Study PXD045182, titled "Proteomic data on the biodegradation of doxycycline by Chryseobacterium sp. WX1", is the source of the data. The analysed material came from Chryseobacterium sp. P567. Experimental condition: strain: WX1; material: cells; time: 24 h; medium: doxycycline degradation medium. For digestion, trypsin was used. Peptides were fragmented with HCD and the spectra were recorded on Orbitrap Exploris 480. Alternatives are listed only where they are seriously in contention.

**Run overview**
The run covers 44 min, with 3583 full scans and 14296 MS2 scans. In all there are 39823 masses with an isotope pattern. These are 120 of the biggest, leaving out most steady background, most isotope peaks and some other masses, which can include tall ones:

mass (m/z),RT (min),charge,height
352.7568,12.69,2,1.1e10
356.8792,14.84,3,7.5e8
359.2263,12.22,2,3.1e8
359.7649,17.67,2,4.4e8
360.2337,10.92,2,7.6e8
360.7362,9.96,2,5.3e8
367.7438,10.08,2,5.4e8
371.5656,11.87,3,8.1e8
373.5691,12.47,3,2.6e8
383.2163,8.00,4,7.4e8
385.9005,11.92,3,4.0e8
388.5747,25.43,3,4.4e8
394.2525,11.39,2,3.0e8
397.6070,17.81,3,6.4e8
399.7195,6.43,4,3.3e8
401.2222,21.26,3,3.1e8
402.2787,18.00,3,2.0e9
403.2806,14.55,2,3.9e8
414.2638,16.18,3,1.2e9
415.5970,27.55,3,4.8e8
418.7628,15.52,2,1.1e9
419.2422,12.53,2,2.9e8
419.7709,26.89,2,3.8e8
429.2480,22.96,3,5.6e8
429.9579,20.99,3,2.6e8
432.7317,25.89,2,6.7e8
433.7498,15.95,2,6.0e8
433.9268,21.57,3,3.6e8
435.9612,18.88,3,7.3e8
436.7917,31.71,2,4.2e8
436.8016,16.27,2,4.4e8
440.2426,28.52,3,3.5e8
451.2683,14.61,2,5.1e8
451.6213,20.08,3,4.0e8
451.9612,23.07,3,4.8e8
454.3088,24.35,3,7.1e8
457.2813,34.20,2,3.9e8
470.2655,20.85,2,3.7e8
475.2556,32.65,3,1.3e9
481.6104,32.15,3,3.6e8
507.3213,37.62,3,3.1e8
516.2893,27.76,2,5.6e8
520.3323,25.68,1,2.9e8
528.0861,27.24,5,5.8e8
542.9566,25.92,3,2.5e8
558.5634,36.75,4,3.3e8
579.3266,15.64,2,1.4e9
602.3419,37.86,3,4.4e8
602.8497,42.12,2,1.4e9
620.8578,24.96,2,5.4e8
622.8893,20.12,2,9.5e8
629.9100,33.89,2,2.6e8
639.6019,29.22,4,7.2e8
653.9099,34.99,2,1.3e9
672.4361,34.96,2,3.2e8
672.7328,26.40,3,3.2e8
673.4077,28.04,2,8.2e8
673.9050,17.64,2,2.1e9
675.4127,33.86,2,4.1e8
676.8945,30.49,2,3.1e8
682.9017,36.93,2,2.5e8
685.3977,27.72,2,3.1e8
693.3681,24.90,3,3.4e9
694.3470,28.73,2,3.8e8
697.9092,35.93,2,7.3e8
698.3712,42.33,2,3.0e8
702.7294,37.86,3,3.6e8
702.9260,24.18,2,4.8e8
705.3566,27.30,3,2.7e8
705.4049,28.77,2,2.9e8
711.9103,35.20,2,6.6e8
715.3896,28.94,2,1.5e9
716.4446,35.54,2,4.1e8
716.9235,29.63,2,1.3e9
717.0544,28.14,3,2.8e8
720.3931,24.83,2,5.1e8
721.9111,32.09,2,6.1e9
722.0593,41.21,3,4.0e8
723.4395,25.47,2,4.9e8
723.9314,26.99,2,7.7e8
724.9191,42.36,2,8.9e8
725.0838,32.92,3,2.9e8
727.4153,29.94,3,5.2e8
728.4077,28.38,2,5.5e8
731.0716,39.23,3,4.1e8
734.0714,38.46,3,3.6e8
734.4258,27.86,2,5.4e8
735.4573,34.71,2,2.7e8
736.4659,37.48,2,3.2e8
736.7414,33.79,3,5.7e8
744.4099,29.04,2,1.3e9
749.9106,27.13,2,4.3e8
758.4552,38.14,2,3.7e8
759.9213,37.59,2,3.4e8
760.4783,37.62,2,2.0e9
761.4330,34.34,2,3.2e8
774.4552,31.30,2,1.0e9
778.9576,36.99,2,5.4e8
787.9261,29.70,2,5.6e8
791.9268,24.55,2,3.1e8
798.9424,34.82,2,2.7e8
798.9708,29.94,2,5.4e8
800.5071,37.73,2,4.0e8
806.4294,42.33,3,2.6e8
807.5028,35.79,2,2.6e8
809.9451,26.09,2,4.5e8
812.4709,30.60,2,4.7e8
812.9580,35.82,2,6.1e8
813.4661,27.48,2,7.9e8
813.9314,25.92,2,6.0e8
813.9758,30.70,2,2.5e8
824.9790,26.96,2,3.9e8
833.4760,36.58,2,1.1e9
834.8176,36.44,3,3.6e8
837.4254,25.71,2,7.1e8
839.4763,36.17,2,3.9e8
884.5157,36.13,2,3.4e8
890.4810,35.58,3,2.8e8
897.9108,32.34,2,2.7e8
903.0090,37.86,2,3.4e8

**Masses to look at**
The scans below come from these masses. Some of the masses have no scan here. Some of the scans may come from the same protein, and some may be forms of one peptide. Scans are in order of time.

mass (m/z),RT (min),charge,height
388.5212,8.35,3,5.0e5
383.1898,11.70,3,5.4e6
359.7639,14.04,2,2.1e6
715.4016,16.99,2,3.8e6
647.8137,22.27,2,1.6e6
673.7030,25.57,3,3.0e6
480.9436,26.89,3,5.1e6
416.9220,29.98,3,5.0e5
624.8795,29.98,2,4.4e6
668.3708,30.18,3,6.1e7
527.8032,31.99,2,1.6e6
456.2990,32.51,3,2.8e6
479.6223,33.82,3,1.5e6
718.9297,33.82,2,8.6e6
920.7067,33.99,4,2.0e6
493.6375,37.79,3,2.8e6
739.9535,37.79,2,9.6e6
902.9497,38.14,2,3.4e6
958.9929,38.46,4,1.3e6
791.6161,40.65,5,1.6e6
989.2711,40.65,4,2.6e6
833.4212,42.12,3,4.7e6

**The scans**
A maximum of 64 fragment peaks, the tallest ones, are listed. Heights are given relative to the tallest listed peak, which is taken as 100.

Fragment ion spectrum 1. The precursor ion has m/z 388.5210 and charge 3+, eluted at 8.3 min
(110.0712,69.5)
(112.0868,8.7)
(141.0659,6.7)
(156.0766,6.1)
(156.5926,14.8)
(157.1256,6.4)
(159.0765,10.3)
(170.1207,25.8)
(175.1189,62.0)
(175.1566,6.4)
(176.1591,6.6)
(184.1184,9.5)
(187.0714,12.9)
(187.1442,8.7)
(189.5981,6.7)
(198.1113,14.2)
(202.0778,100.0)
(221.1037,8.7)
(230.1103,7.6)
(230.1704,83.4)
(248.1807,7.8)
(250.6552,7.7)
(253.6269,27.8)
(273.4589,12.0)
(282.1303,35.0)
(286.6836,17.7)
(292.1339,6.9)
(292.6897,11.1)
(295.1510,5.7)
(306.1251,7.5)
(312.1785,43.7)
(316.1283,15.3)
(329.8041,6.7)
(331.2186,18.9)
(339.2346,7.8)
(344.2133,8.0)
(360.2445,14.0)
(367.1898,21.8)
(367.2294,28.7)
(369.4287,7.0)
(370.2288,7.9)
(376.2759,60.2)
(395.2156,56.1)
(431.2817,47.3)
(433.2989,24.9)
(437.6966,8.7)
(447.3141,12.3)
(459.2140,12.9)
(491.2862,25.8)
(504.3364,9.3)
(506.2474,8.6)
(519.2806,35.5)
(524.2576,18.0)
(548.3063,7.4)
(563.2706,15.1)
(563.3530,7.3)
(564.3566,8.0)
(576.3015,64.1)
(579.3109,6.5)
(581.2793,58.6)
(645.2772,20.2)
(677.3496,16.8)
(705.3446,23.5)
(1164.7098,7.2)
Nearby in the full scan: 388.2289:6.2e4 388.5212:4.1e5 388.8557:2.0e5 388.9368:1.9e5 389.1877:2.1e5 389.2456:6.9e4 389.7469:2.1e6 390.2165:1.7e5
Identified fragments:
230.1704  whole tag
110.0712  imm(H)
576.3015  b4
175.1189  y1
581.2793  y5-CH4SO
395.2156  y3-CH4SO
312.1785  y2
519.2806  b3
491.2862  a3
705.3446  b5
367.1898  precursor-CH4SO^3
645.2772  y5
331.2186  b1
524.2576  y4-CH4SO
677.3496  a5
156.5926  y2^2
198.1113  y3-CH4SO^2
360.2445  a2
459.2140  y3
112.0868  imm(R-NH3)
370.2288  b2-H2O
230.1103  y3^2
548.3063  a4
295.1510  y2-NH3
Plausible peptides:
* [TMT6plex]-TGMGEM[Oxidation]HR (0.98)
From: L-2-hydroxyglutarate oxidase (EU348_05095, A0A411DJQ6, Chryseobacterium indologenes)

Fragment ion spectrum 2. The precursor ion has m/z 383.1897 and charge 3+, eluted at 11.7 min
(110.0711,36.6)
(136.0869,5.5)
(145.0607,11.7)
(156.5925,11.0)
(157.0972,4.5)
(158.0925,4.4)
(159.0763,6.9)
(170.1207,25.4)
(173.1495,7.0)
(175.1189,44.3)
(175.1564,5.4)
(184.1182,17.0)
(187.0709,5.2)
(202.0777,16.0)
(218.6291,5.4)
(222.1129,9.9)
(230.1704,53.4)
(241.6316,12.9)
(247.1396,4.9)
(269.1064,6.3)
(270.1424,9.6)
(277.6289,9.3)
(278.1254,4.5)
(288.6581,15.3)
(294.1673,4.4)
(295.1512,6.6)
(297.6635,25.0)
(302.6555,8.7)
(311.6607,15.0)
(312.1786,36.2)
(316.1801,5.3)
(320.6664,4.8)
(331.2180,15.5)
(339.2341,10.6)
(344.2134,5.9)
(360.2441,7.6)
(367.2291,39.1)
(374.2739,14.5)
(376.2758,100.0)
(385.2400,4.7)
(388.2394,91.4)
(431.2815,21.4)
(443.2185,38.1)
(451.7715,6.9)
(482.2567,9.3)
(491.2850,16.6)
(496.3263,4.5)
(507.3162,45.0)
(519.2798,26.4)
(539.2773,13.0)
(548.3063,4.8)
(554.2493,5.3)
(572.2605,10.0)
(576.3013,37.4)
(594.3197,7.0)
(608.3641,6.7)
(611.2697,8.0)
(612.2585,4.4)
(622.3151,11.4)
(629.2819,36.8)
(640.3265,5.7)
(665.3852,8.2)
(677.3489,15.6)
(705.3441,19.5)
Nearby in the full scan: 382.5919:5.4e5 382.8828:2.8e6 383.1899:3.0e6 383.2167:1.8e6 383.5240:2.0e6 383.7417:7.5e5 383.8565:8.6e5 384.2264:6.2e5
Against scan 1, this peptide measures about 15.99 Da lighter. Shared peaks include that scan's b1, b3, b4, b5, y1, y2 and y2^2. Moved by the same mass, divided by the ion's charge: scan 1's y3 to 443.2185, y3^2 to 222.1129, y5 to 629.2819.
Identified fragments:
388.2394  b2
230.1704  whole tag
175.1189  y1
443.2185  y3
576.3013  b4
629.2819  y5
110.0711  imm(H)
312.1786  y2
519.2798  b3
705.3441  b5
491.2850  a3
677.3489  a5
331.2180  b1
156.5925  y2^2
572.2605  y4
222.1129  y3^2
277.6289  y4-H2O^2
611.2697  y5-H2O
360.2441  a2
159.0763  int GE-CO
295.1512  y2-NH3
269.1064  int MH
554.2493  y4-H2O
187.0709  int GE
548.3063  a4
158.0925  y1-NH3
612.2585  y5-NH3
294.1673  y2-H2O
Plausible peptides:
* [TMT6plex]-TGMGEMHR (0.99)
From: L-2-hydroxyglutarate oxidase (EU348_05095, A0A411DJQ6, Chryseobacterium indologenes)

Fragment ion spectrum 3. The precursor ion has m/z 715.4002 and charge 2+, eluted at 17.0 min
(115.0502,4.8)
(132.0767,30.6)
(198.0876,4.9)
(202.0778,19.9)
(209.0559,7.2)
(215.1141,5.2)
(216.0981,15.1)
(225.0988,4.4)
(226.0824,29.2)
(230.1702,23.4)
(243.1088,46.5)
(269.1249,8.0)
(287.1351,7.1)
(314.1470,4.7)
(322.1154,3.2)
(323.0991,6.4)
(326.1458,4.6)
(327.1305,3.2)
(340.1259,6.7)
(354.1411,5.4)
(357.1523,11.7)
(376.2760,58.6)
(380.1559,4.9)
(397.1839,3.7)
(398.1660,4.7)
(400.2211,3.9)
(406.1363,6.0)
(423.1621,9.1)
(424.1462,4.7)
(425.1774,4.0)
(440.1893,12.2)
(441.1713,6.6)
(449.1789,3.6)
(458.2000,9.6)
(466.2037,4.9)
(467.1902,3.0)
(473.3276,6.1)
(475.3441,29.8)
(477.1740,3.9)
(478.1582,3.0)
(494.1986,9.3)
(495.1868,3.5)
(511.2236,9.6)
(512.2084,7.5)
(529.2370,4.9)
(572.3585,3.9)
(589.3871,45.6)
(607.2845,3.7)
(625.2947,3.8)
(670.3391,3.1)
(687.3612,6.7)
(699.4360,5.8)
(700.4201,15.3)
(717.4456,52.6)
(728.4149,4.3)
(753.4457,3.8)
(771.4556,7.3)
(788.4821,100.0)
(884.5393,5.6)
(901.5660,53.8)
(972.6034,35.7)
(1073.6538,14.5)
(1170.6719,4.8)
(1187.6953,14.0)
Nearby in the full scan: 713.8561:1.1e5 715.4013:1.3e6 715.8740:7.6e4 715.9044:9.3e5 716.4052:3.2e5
Identified fragments:
788.4821  y5
376.2760  y1
901.5660  y6
717.4456  y4
243.1088  b2
589.3871  y3
972.6034  y7
475.3441  y2
226.0824  b2-NH3
230.1702  whole tag
700.4201  y4-NH3
216.0981  int NT
1073.6538  y8
1187.6953  y9
440.1893  b4-H2O
357.1523  b3
511.2236  b5-H2O
458.2000  b4
269.1249  int NTA-H2O
512.2084  b5-NH3
771.4556  y5-NH3
287.1351  int NTA
340.1259  b3-NH3
441.1713  b4-NH3
699.4360  y4-H2O
884.5393  y6-NH3
215.1141  a2
529.2370  b5
198.0876  int NT-H2O
1170.6719  y9-NH3
314.1470  int AQN
225.0988  b2-H2O
400.2211  int NTAL
572.3585  y3-NH3
625.2947  b6-NH3
Plausible peptides:
* NQNTALAQNVK[TMT6plex] (0.99)
From: Type VI secretion system baseplate subunit TssK (EU348_11190, A0A411DMX4, Chryseobacterium indologenes)

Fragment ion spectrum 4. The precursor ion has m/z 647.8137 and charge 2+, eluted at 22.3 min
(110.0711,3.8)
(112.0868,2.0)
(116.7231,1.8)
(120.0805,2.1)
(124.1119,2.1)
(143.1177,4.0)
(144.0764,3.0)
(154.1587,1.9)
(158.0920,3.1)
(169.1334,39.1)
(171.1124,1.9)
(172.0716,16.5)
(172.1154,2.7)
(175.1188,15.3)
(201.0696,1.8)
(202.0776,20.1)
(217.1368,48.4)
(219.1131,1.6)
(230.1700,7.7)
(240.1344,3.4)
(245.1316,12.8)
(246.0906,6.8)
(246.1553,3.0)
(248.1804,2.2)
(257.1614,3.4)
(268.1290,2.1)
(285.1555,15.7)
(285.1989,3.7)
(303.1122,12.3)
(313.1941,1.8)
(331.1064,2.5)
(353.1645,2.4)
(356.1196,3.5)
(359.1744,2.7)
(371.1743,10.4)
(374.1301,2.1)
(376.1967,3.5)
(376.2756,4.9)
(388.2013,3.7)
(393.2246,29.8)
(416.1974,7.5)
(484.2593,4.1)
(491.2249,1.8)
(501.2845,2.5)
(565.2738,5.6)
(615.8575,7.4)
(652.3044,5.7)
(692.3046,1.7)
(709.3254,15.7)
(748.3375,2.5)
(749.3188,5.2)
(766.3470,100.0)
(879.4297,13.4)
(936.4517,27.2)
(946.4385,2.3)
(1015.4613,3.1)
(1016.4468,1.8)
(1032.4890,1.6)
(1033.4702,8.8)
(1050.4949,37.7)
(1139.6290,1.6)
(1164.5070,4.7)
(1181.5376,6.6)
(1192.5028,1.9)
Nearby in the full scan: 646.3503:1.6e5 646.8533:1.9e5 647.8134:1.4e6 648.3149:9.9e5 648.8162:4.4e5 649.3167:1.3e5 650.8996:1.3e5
Identified fragments:
766.3470  y8
217.1368  a2
1050.4949  y11
393.2246  y3
936.4517  y10
172.0716  int NG
285.1555  int NGI
709.3254  y7
175.1188  y1
879.4297  y9
245.1316  b2
303.1122  int MNG
1033.4702  y11-NH3
416.1974  b4
246.0906  int MN
1181.5376  y12
652.3044  y6
565.2738  y5
749.3188  y8-NH3
1164.5070  y12-NH3
143.1177  int GI-CO
388.2013  a4
376.1967  y3-NH3
158.0920  y1-NH3
246.1553  y2
144.0764  int NG-CO
359.1744  b3
748.3375  y8-H2O
120.0805  imm(F)
112.0868  imm(R-NH3)
171.1124  int GI
491.2249  y4-NH3
692.3046  y7-NH3
1032.4890  y11-H2O
219.1131  int FA
Plausible peptides:
* IMNGIGGSGDFAR (0.99)
From: Succinate CoA transferase (EU348_15530, A0A411DQ81, Chryseobacterium indologenes)

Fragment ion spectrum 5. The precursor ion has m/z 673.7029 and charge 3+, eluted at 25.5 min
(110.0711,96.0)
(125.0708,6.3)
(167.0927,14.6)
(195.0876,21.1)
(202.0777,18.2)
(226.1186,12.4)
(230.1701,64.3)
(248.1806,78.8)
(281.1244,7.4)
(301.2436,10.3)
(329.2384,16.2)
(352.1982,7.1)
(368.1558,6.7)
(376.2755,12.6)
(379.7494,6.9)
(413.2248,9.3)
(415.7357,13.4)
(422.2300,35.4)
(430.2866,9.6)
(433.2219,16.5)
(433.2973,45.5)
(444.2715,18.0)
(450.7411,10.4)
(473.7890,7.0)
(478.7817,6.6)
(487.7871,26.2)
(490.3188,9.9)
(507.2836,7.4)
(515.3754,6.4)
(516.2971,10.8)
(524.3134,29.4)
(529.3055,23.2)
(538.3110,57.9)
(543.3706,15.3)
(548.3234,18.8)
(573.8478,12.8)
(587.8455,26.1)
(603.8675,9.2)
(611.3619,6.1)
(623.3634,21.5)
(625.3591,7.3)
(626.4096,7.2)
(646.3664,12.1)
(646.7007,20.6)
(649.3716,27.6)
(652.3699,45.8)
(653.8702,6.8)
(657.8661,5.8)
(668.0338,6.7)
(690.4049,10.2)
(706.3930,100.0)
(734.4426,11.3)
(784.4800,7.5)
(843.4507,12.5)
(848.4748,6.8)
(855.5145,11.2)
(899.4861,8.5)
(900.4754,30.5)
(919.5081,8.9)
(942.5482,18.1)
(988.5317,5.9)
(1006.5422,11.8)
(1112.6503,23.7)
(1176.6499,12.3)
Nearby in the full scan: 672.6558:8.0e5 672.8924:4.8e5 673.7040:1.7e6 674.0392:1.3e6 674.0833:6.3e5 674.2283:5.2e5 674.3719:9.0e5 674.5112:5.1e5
Identified fragments:
706.3930  y5
110.0711  imm(H)
230.1701  whole tag
652.3699  precursor-CH4SO^3
433.2973  y2
422.2300  y6^2
900.4754  y7
649.3716  y4
1112.6503  b10-CH4SO
195.0876  int GH
548.3234  y3
942.5482  b8-CH4SO
329.2384  b1
543.3706  b3
167.0927  int GH-CO
376.2755  y1
843.4507  y6
1176.6499  b10
1006.5422  b8
855.5145  b7-CH4SO
450.7411  y7^2
301.2436  a1
690.4049  b4
430.2866  b2
413.2248  y6-H2O^2
919.5081  b7
784.4800  b6-CH4SO
507.2836  y8^2
626.4096  b4-CH4SO
848.4748  b6
668.0338  precursor-NH3^3
515.3754  a3
988.5317  b8-H2O
Plausible peptides:
* [TMT6plex]-VTLM[Oxidation]TGASLGHGTDGK[TMT6plex] (0.99)
From: Succinate CoA transferase (EU348_15530, A0A411DQ81, Chryseobacterium indologenes)

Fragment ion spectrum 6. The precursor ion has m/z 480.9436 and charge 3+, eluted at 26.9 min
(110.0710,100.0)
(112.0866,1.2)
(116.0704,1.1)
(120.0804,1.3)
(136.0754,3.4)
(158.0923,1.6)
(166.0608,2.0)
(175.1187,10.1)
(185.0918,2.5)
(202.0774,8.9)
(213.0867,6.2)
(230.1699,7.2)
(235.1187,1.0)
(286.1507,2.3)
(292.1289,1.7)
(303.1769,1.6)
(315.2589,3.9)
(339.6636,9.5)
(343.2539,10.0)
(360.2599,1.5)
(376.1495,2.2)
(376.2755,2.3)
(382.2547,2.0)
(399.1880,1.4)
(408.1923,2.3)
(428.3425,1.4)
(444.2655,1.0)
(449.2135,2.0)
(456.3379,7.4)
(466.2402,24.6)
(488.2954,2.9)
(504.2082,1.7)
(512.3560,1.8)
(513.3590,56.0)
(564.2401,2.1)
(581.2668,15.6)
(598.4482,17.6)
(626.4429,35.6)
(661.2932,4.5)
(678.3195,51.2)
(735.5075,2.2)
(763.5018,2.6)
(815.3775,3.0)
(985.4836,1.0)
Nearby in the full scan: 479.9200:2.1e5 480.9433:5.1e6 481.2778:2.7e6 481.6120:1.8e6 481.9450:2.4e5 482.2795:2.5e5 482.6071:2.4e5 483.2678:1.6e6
Identified fragments:
110.0710  imm(H)
513.3590  b3
678.3195  y5
626.4429  b4
466.2402  y3
598.4482  a4
581.2668  y4
175.1187  y1
343.2539  b1
339.6636  y5^2
456.3379  b2
230.1699  whole tag
213.0867  int PD
661.2932  y5-NH3
315.2589  a1
136.0754  imm(Y)
815.3775  y6
488.2954  b7^2
763.5018  b5
185.0918  int PD-CO
286.1507  y2-NH3
408.1923  y6^2
735.5075  a5
376.1495  int PDY
564.2401  y4-NH3
382.2547  b5^2
449.2135  y3-NH3
504.2082  int PDYQ
292.1289  int YQ
158.0923  y1-NH3
303.1769  y2
428.3425  a2
399.1880  y6-H2O^2
112.0866  imm(R-NH3)
235.1187  int HP
985.4836  y8
Plausible peptides:
* [TMT6plex]-LIGIHPDYQR (0.99)
From: N-acetyltransferase (EG352_19035, A0AAD0YZ10, Chryseobacterium indologenes)

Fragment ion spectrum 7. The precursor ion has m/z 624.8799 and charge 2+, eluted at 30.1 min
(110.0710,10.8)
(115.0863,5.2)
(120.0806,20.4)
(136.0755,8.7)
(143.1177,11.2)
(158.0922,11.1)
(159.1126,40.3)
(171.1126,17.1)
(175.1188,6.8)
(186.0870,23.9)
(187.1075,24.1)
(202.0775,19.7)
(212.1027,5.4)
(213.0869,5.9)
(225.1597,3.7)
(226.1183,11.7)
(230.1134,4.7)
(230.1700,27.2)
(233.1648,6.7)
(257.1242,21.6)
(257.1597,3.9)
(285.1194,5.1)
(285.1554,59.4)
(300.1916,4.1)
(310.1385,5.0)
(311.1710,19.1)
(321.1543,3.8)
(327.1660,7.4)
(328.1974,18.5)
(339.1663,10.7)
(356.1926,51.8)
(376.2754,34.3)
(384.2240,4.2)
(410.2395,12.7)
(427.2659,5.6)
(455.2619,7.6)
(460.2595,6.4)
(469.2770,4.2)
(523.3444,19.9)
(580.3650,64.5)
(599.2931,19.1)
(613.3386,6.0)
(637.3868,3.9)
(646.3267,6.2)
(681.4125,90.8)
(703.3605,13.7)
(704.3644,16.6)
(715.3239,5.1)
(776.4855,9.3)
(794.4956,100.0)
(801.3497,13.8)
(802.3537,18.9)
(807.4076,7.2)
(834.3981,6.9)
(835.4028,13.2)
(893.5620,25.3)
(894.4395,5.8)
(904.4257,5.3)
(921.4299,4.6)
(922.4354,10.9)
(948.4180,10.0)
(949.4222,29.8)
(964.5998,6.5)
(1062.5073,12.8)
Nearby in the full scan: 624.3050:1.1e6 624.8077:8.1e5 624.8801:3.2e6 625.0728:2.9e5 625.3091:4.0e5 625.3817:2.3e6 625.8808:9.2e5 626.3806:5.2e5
Identified fragments:
794.4956  y5
681.4125  y4
580.3650  y3
285.1554  b3
356.1926  b4
376.2754  y1
230.1700  whole tag
893.5620  y6
186.0870  int AN
257.1242  int ANA
120.0806  imm(F)
523.3444  y2
328.1974  a4
171.1126  b2
143.1177  a2
158.0922  int AN-CO
339.1663  b4-NH3
776.4855  y5-H2O
455.2619  b5
964.5998  y7
427.2659  a5
257.1597  a3
Plausible peptides:
* VANAVLTGFK[TMT6plex] (0.99)
From: Succinate CoA transferase (EU348_15530, A0A411DQ81, Chryseobacterium indologenes)

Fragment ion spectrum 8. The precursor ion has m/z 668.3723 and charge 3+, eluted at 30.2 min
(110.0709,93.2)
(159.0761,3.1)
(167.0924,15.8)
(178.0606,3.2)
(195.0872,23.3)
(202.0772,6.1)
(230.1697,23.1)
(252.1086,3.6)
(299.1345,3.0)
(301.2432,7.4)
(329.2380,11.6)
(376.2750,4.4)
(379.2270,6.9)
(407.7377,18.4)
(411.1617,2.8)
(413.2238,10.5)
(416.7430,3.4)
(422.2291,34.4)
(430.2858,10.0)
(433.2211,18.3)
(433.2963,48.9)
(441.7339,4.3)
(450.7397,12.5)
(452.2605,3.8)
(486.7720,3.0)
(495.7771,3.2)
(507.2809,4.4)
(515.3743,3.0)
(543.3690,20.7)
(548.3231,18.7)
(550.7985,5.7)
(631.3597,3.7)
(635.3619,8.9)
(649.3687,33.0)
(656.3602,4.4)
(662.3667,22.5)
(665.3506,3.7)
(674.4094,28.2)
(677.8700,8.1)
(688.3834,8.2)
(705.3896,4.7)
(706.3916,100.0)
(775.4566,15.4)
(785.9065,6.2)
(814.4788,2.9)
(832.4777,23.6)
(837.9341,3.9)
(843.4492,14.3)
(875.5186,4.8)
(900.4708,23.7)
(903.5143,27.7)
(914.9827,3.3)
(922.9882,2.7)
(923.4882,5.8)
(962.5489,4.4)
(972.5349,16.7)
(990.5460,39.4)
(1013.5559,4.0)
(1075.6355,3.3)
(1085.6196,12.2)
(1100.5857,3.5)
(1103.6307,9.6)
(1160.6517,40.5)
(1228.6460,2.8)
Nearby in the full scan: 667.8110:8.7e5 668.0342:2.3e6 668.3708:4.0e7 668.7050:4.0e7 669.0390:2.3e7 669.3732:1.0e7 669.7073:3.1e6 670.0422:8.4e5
Relative to scan 5, this peptide measures about 15.99 Da lighter. The peaks in common include scan 5's y3, y4, y5, y6, y6^2, y7, y7^2 and y8^2. Moved by the same mass: that scan's b4 to 674.4094, b6 to 832.4777, b7 to 903.5143, b8 to 990.5460, b10 to 1160.6517.
Identified fragments:
706.3916  y5
110.0709  imm(H)
433.2963  y2
1160.6517  b10
990.5460  b8
422.2291  y6^2
649.3687  y4
674.4094  b4
903.5143  b7
900.4708  y7
832.4777  b6
195.0872  int GH
230.1697  whole tag
662.3667  precursor-H2O^3
543.3690  b3
548.3231  y3
972.5349  b8-H2O
167.0924  int GH-CO
775.4566  b5
843.4492  y6
450.7397  y7^2
1085.6196  b9-H2O
329.2380  b1
413.2238  y6-H2O^2
430.2858  b2
1103.6307  b9
688.3834  y5-H2O
677.8700  b12^2
301.2432  a1
785.9065  b14^2
550.7985  y9^2
875.5186  a7
962.5489  a8
507.2809  y8^2
376.2750  y1
441.7339  y7-H2O^2
1013.5559  y8
837.9341  y15^2
665.3506  y12^2
631.3597  y4-H2O
252.1086  int GHG
1100.5857  y9
1075.6355  a9
159.0761  int TG
515.3743  a3
411.1617  int HGTD
1228.6460  y11
Plausible peptides:
* [TMT6plex]-VTLMTGASLGHGTDGK[TMT6plex] (0.99)
From: Succinate CoA transferase (EU348_15530, A0A411DQ81, Chryseobacterium indologenes)

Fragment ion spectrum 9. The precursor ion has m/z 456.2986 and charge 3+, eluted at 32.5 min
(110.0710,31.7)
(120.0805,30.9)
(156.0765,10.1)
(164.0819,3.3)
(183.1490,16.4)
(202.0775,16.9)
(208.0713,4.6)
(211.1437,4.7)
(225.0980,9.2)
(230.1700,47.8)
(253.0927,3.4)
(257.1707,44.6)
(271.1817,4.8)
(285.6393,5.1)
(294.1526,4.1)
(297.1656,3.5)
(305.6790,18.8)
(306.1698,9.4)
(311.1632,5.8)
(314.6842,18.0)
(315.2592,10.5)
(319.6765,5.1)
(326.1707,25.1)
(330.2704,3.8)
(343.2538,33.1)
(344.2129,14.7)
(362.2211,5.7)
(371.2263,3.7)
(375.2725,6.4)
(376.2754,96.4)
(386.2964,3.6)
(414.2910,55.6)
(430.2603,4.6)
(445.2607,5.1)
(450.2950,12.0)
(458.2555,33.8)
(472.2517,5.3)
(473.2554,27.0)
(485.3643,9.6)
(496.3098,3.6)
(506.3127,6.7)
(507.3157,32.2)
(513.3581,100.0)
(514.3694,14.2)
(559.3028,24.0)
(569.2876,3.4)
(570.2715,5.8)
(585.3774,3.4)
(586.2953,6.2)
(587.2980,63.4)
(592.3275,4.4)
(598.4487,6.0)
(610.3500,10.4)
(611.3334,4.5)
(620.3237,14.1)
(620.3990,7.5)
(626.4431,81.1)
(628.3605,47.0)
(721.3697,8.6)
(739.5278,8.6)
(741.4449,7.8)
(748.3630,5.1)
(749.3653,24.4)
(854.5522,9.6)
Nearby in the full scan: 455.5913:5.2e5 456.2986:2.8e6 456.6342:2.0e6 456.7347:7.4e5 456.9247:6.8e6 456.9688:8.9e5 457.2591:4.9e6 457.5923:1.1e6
Identified fragments:
513.3581  b3
376.2754  y1
626.4431  b4
414.2910  b2
230.1700  whole tag
628.3605  y3
257.1707  y2^2
343.2538  b1
110.0710  imm(H)
314.6842  y3^2
450.2950  precursor-H2O^3
315.2592  a1
610.3500  y3-H2O
485.3643  a3
854.5522  b6
306.1698  y3-NH3^2
225.0980  int N[Deamidated]H-CO
739.5278  b5
741.4449  y4
598.4487  a4
611.3334  y3-NH3
371.2263  y4^2
496.3098  b7^2
386.2964  a2
253.0927  int N[Deamidated]H
Plausible peptides:
* [TMT6plex]-IAVIIN[Deamidated]HK[TMT6plex] (0.99)
From: N-acetyltransferase (EG352_19035, A0AAD0YZ10, Chryseobacterium indologenes)

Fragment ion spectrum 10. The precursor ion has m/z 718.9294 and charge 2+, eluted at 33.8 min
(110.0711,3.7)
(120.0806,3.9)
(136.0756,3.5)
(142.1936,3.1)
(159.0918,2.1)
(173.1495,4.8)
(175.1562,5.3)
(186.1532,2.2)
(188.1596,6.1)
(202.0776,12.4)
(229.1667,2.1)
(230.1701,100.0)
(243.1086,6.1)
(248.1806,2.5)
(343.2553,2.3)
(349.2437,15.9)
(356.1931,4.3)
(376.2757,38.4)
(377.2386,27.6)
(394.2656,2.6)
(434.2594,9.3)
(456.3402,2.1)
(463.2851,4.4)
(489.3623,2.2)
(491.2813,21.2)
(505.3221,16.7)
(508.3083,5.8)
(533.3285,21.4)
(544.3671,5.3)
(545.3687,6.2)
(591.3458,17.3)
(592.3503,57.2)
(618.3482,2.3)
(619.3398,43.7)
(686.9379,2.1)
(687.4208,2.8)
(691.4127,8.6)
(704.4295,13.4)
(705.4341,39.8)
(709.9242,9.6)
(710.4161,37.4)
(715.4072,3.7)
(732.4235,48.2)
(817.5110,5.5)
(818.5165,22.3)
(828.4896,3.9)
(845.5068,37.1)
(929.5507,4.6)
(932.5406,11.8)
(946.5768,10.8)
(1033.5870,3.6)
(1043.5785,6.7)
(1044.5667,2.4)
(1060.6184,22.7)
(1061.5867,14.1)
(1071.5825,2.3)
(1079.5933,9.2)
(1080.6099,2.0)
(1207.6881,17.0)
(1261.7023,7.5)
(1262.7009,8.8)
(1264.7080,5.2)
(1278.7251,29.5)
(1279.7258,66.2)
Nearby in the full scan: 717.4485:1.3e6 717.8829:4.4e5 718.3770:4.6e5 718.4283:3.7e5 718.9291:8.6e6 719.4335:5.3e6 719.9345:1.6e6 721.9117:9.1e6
Identified fragments:
230.1701  whole tag
592.3503  y3
732.4235  b4
619.3398  b3
705.4341  y4
376.2757  y1
710.4161  precursor-NH3^2
845.5068  b5
377.2386  b1
1060.6184  y7
818.5165  y5
491.2813  b2
591.3458  a3
505.3221  y2
349.2437  a1
1061.5867  b7
704.4295  a4
932.5406  b6
946.5768  y6
709.9242  precursor-H2O^2
1043.5785  b7-H2O
243.1086  int NQ
817.5110  a5
929.5507  y6-NH3
463.2851  a2
356.1931  int NQL
120.0806  imm(F)
1033.5870  a7
687.4208  y4-H2O
Plausible peptides:
* [TMT6plex]-FNQLISEK[TMT6plex] (0.99)
From: N-acetyltransferase (EG352_19035, A0AAD0YZ10, Chryseobacterium indologenes)

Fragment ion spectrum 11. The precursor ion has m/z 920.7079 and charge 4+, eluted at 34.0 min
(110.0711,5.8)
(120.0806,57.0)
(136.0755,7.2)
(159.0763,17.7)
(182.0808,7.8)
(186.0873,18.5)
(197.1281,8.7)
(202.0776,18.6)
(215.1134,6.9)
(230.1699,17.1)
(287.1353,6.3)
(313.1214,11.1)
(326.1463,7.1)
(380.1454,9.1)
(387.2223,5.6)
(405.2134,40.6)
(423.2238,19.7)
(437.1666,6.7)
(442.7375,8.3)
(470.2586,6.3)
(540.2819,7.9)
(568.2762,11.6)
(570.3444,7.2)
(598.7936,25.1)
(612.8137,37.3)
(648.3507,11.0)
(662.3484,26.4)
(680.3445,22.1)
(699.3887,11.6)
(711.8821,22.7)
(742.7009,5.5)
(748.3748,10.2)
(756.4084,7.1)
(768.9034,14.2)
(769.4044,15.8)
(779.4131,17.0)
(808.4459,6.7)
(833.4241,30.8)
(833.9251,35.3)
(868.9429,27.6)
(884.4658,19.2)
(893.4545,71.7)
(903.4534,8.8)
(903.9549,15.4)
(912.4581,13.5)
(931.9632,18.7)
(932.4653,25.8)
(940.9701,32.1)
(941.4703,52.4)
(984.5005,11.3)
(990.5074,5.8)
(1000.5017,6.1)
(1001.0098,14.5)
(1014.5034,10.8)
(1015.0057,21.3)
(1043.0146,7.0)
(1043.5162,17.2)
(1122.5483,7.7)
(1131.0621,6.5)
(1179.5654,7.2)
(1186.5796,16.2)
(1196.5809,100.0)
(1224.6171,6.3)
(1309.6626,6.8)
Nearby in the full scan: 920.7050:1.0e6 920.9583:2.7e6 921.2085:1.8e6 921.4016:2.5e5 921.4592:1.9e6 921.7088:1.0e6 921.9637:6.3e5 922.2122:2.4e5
Identified fragments:
1196.5809  y8
893.4545  b6
120.0806  imm(F)
941.4703  b16^2+i
612.8137  b9^2
833.9251  b13^2+i
940.9701  b16^2
833.4241  b13^2
868.9429  b14^2
662.3484  b10^2
932.4653  b16-H2O^2+i
598.7936  y8^2
711.8821  b11^2
680.3445  b4
1015.0057  b17^2+i
884.4658  int PDK[TMT6plex]EGQ
931.9632  b16-H2O^2
186.0873  int GQ
159.0763  int AS
1043.5162  b18^2+i
230.1699  whole tag
779.4131  b5
769.4044  b12^2+i
903.9549  b15-H2O^2+i
768.9034  b12^2
912.4581  b15^2
699.3887  int PDK[TMT6plex]E
984.5005  y6
313.1214  y2
1014.5034  b17^2
903.4534  b15-H2O^2
182.0808  y1
136.0755  imm(Y)
570.3444  int PDK[TMT6plex]
756.4084  int PDK[TMT6plex]EG
1043.0146  b18^2
1309.6626  y9
287.1353  int TGQ
1224.6171  b9
990.5074  b7
110.0711  imm(H)
Plausible peptides:
* [TMT6plex]-GYTEVNPPHVVNEASGFGTGQLPDK[TMT6plex]EGQMY (0.99)
From: Serine--tRNA ligase (EU348_13285, A0A411DP65, Chryseobacterium indologenes)

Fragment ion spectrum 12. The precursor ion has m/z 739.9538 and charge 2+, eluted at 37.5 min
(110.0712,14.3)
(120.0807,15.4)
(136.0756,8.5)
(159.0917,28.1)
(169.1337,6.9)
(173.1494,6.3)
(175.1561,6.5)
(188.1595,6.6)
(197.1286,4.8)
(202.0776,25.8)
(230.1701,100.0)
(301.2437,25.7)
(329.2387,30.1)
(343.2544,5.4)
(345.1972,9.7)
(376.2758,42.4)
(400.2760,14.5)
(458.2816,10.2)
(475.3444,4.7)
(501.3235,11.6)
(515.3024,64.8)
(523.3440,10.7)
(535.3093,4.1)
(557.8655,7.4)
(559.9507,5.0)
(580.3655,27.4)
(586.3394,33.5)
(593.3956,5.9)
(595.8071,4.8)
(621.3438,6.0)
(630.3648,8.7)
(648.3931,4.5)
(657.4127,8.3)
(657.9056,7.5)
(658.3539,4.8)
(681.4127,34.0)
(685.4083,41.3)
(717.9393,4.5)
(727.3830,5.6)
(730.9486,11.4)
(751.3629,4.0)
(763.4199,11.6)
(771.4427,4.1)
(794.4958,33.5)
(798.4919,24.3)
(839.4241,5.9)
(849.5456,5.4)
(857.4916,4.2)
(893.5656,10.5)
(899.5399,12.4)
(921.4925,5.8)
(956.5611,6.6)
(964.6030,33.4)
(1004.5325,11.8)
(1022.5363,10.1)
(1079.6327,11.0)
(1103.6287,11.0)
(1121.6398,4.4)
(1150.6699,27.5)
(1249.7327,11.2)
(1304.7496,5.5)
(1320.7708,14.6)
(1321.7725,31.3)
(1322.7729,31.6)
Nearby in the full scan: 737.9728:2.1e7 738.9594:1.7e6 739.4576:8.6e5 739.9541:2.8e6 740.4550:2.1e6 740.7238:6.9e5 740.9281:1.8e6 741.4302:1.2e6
Compared with scan 7, the neutral mass is about 230.15 Da heavier. Recurring here: that scan's y1, y2, y3, y4, y5, y6 and y7. Moved by the same mass: scan 7's b3 to 515.3024, b4 to 586.3394, b5 to 685.4083.
Identified fragments:
230.1701  whole tag
515.3024  b3
376.2758  y1
685.4083  b5
681.4127  y4
794.4958  y5
586.3394  b4
964.6030  y7
329.2387  b1
1150.6699  y9
580.3655  y3
301.2437  a1
798.4919  b6
120.0807  imm(F)
400.2760  b2
899.5399  b7
730.9486  precursor-H2O^2
1103.6287  b9
1079.6327  y8
523.3440  y2
893.5656  y6
657.4127  a5
956.5611  b8
Plausible peptides:
* [TMT6plex]-VAN[Deamidated]AVLTGFK[TMT6plex] (0.99)
From: Succinate CoA transferase (EU348_15530, A0A411DQ81, Chryseobacterium indologenes)

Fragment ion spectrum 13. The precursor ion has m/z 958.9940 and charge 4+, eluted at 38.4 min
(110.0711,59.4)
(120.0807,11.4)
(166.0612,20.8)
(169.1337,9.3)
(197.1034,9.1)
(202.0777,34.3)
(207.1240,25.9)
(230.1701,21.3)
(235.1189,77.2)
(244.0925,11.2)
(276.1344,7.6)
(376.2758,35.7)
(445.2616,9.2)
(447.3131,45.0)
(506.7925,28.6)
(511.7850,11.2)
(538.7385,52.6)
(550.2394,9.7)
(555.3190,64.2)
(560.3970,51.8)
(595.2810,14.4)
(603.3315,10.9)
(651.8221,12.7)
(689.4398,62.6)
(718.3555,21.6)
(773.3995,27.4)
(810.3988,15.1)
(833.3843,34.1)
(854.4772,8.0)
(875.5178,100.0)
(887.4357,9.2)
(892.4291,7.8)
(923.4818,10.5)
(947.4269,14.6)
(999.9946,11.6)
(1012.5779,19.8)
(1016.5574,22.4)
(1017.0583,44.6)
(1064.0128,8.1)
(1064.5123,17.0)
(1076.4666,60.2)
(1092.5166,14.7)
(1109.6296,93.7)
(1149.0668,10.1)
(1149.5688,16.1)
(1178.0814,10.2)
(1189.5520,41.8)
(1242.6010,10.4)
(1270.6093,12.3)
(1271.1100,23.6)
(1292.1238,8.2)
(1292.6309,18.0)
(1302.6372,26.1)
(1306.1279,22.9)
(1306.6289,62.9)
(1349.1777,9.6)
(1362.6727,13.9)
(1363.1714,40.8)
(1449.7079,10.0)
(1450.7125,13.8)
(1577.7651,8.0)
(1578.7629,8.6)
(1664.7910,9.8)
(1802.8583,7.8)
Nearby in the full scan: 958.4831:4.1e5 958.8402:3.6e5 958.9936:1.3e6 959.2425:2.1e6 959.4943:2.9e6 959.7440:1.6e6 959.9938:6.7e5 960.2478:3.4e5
Identified fragments:
875.5178  y5
1109.6296  y7
235.1189  int HP
555.3190  y7^2
1306.6289  b24^2+i
689.4398  y4
1076.4666  b9
110.0711  imm(H)
560.3970  y3
447.3131  y2
1017.0583  y17^2+i
1189.5520  b10
1363.1714  b25^2+i
376.2758  y1
833.3843  b7
506.7925  y6^2
1302.6372  b11
207.1240  int HP-CO
1271.1100  b23^2+i
1306.1279  b24^2
1016.5574  y17^2
718.3555  b6
230.1701  whole tag
1012.5779  y6
1064.5123  b18^2+i
1149.5688  b20^2+i
1092.5166  b19^2
947.4269  b8
1362.6727  b25^2
1450.7125  b12+i
1270.6093  b23^2
120.0807  imm(F)
244.0925  int NE
603.3315  b5
1149.0668  b20^2
1449.7079  b12
1664.7910  b14
550.2394  int PHWE
445.2616  b3
1578.7629  b13+i
1064.0128  b18^2
1577.7651  b13
892.4291  b15-H2O^2
276.1344  int FQ
Plausible peptides:
* [TMT6plex]-SGASADDNEIIFQSHPVEGLGEGAIPHWELAK[TMT6plex] (0.99)
From: Serine--tRNA ligase (EU348_13285, A0A411DP65, Chryseobacterium indologenes)

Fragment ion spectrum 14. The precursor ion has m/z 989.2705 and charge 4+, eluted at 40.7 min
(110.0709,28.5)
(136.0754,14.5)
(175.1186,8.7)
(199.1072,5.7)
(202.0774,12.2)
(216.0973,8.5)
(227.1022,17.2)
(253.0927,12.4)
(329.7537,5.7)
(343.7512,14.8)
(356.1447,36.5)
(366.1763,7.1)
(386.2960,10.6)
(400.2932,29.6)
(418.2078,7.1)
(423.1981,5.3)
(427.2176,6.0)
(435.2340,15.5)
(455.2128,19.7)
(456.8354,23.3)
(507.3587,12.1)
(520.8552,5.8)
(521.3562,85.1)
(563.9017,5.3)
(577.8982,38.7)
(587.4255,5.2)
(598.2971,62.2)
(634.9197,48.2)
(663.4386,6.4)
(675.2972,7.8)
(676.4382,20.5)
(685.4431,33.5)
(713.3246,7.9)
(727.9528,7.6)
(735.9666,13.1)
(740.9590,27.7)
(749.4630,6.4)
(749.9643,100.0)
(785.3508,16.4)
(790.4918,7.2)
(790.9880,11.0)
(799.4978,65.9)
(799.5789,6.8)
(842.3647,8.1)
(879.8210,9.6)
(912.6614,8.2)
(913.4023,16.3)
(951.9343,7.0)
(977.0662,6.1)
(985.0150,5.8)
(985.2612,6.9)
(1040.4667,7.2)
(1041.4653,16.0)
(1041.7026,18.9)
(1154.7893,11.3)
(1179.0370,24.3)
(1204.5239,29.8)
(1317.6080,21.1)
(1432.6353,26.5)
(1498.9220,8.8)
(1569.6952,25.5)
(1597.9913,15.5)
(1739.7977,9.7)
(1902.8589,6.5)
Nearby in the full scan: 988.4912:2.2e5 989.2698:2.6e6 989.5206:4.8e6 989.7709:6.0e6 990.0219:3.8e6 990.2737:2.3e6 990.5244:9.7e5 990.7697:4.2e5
Identified fragments:
749.9643  b9^2
521.3562  b5^2
799.4978  b10^2
598.2971  y4
634.9197  b7^2
577.8982  b6^2
356.1447  int PEE
685.4431  b8^2
1204.5239  y9
400.2932  b3^2
110.0709  imm(H)
740.9590  b9-H2O^2
1432.6353  y11
1569.6952  y12
1179.0370  y19^2
456.8354  b4^2
1317.6080  y10
676.4382  b8-H2O^2
455.2128  int EVPE
1041.7026  b5
227.1022  int PE
785.3508  y12^2
913.4023  y7
1041.4653  y8
1597.9913  b10
435.2340  y3
343.7512  b2^2
136.0754  imm(Y)
253.0927  int HD
1154.7893  b6
790.9880  b10-NH3^2
1739.7977  y14
879.8210  b19^3
1498.9220  b9
175.1186  y1
216.0973  int NT
912.6614  b4
842.3647  y6
713.3246  y5
675.2972  int PEEVYG
790.4918  b10-H2O^2
366.1763  int IHD
418.2078  y3-NH3
951.9343  y15^2
985.2612  precursor-NH3^4+i
799.5789  b3
1902.8589  y15
977.0662  b13^2
427.2176  int TEVP
985.0150  precursor-NH3^4
199.1072  int PE-CO
423.1981  int GIHD
587.4255  b1
Plausible peptides:
* [TMT6plex]-K[TMT6plex]VIIEINTEVPEEVYGIHDIYQAEDYPYR (0.99)
From: Succinate CoA transferase (EU348_15530, A0A411DQ81, Chryseobacterium indologenes)

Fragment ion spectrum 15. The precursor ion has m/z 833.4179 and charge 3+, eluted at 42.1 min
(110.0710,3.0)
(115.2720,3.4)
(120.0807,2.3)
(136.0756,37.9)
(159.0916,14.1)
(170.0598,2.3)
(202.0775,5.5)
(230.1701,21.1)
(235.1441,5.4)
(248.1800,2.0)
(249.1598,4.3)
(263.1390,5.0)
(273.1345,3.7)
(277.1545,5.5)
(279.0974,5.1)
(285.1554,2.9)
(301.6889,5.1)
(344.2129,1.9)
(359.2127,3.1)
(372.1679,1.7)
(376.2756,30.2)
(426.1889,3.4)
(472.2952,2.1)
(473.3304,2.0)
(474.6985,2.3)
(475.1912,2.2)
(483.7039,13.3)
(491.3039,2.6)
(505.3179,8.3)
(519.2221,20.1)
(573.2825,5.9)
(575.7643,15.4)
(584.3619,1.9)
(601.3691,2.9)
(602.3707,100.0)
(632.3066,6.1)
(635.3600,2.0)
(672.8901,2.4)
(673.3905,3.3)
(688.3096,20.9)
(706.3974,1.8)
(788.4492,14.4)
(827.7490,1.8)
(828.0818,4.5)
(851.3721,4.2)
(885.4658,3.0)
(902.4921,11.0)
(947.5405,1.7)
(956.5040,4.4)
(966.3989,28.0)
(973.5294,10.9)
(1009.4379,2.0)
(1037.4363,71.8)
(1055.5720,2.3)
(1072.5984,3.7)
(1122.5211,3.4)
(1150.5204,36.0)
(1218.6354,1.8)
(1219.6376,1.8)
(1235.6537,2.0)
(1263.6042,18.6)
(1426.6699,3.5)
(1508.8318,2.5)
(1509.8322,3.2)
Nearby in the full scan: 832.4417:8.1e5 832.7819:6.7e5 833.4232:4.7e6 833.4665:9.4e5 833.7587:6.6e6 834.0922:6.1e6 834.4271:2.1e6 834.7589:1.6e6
Identified fragments:
602.3707  y3
1037.4363  b7
136.0756  imm(Y)
1150.5204  b8
376.2756  y1
966.3989  b6
230.1701  whole tag
688.3096  b4
1263.6042  b9
788.4492  y4
159.0916  imm(W)
902.4921  y5
973.5294  y6
505.3179  y2
573.2825  b3
277.1545  int LY
235.1441  int YV-CO
279.0974  int DY
301.6889  y3^2
263.1390  int YV
828.0818  precursor-NH3^3+i
956.5040  y6-NH3
249.1598  int LY-CO
851.3721  b5
1072.5984  y7
1426.6699  b10
1122.5211  a8
885.4658  y5-NH3
285.1554  int VAN
1055.5720  y7-NH3
1235.6537  y8
1009.4379  a7
584.3619  y3-H2O
344.2129  b1
1219.6376  y8-NH3+i
827.7490  precursor-NH3^3
1218.6354  y8-NH3
372.1679  int ANW
Plausible peptides:
* [TMT6plex]-NNDDYDAILYVANWPEK[TMT6plex] (0.90)
From: Nitrilase family protein (EU348_13695, A0A411DPA3, Chryseobacterium indologenes)

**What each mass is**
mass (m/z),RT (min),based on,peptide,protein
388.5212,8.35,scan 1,[TMT6plex]-TGMGEM[Oxidation]HR,L-2-hydroxyglutarate oxidase (A0A411DJQ6)
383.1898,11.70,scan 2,[TMT6plex]-TGMGEMHR,L-2-hydroxyglutarate oxidase (A0A411DJQ6)
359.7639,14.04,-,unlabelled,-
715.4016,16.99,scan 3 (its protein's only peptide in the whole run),NQNTALAQNVK[TMT6plex],Type VI secretion system baseplate subunit TssK (A0A411DMX4) (rests on one peptide)
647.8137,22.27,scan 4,IMNGIGGSGDFAR,Succinate CoA transferase (A0A411DQ81)
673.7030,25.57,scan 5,[TMT6plex]-VTLM[Oxidation]TGASLGHGTDGK[TMT6plex],Succinate CoA transferase (A0A411DQ81)
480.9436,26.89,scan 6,[TMT6plex]-LIGIHPDYQR,N-acetyltransferase (A0AAD0YZ10)
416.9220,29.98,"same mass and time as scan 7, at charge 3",VANAVLTGFK[TMT6plex],Succinate CoA transferase (A0A411DQ81)
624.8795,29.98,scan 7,VANAVLTGFK[TMT6plex],Succinate CoA transferase (A0A411DQ81)
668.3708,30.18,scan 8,[TMT6plex]-VTLMTGASLGHGTDGK[TMT6plex],Succinate CoA transferase (A0A411DQ81)
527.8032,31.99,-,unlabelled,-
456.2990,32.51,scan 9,[TMT6plex]-IAVIIN[Deamidated]HK[TMT6plex],N-acetyltransferase (A0AAD0YZ10)
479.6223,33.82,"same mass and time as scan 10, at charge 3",[TMT6plex]-FNQLISEK[TMT6plex],N-acetyltransferase (A0AAD0YZ10)
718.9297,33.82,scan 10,[TMT6plex]-FNQLISEK[TMT6plex],N-acetyltransferase (A0AAD0YZ10)
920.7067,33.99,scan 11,[TMT6plex]-GYTEVNPPHVVNEASGFGTGQLPDK[TMT6plex]EGQMY,Serine--tRNA ligase (A0A411DP65)
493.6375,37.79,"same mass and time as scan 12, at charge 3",[TMT6plex]-VAN[Deamidated]AVLTGFK[TMT6plex],Succinate CoA transferase (A0A411DQ81)
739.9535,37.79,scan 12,[TMT6plex]-VAN[Deamidated]AVLTGFK[TMT6plex],Succinate CoA transferase (A0A411DQ81)
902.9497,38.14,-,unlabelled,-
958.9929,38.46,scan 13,[TMT6plex]-SGASADDNEIIFQSHPVEGLGEGAIPHWELAK[TMT6plex],Serine--tRNA ligase (A0A411DP65)
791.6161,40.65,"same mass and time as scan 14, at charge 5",[TMT6plex]-K[TMT6plex]VIIEINTEVPEEVYGIHDIYQAEDYPYR,Succinate CoA transferase (A0A411DQ81)
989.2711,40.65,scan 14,[TMT6plex]-K[TMT6plex]VIIEINTEVPEEVYGIHDIYQAEDYPYR,Succinate CoA transferase (A0A411DQ81)
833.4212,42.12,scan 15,[TMT6plex]-NNDDYDAILYVANWPEK[TMT6plex],Nitrilase family protein (A0A411DPA3)

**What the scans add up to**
- Scans 4, 5, 7, 8, 12 and 14: 4 peptides of Succinate CoA transferase (EU348_15530, A0A411DQ81, Chryseobacterium indologenes). These scans cover residues 59-74, 158-186, 266-275 and 375-387 of its 503 residues.
- Scans 6, 9 and 10: 3 peptides of N-acetyltransferase (EG352_19035, A0AAD0YZ10, Chryseobacterium indologenes). These scans cover residues 72-79, 189-196 and 308-317 of its 379 residues.
- Scans 11 and 13: 2 peptides of Serine--tRNA ligase (EU348_13285, A0A411DP65, Chryseobacterium indologenes). These scans cover residues 117-148 and 192-221 of its 422 residues.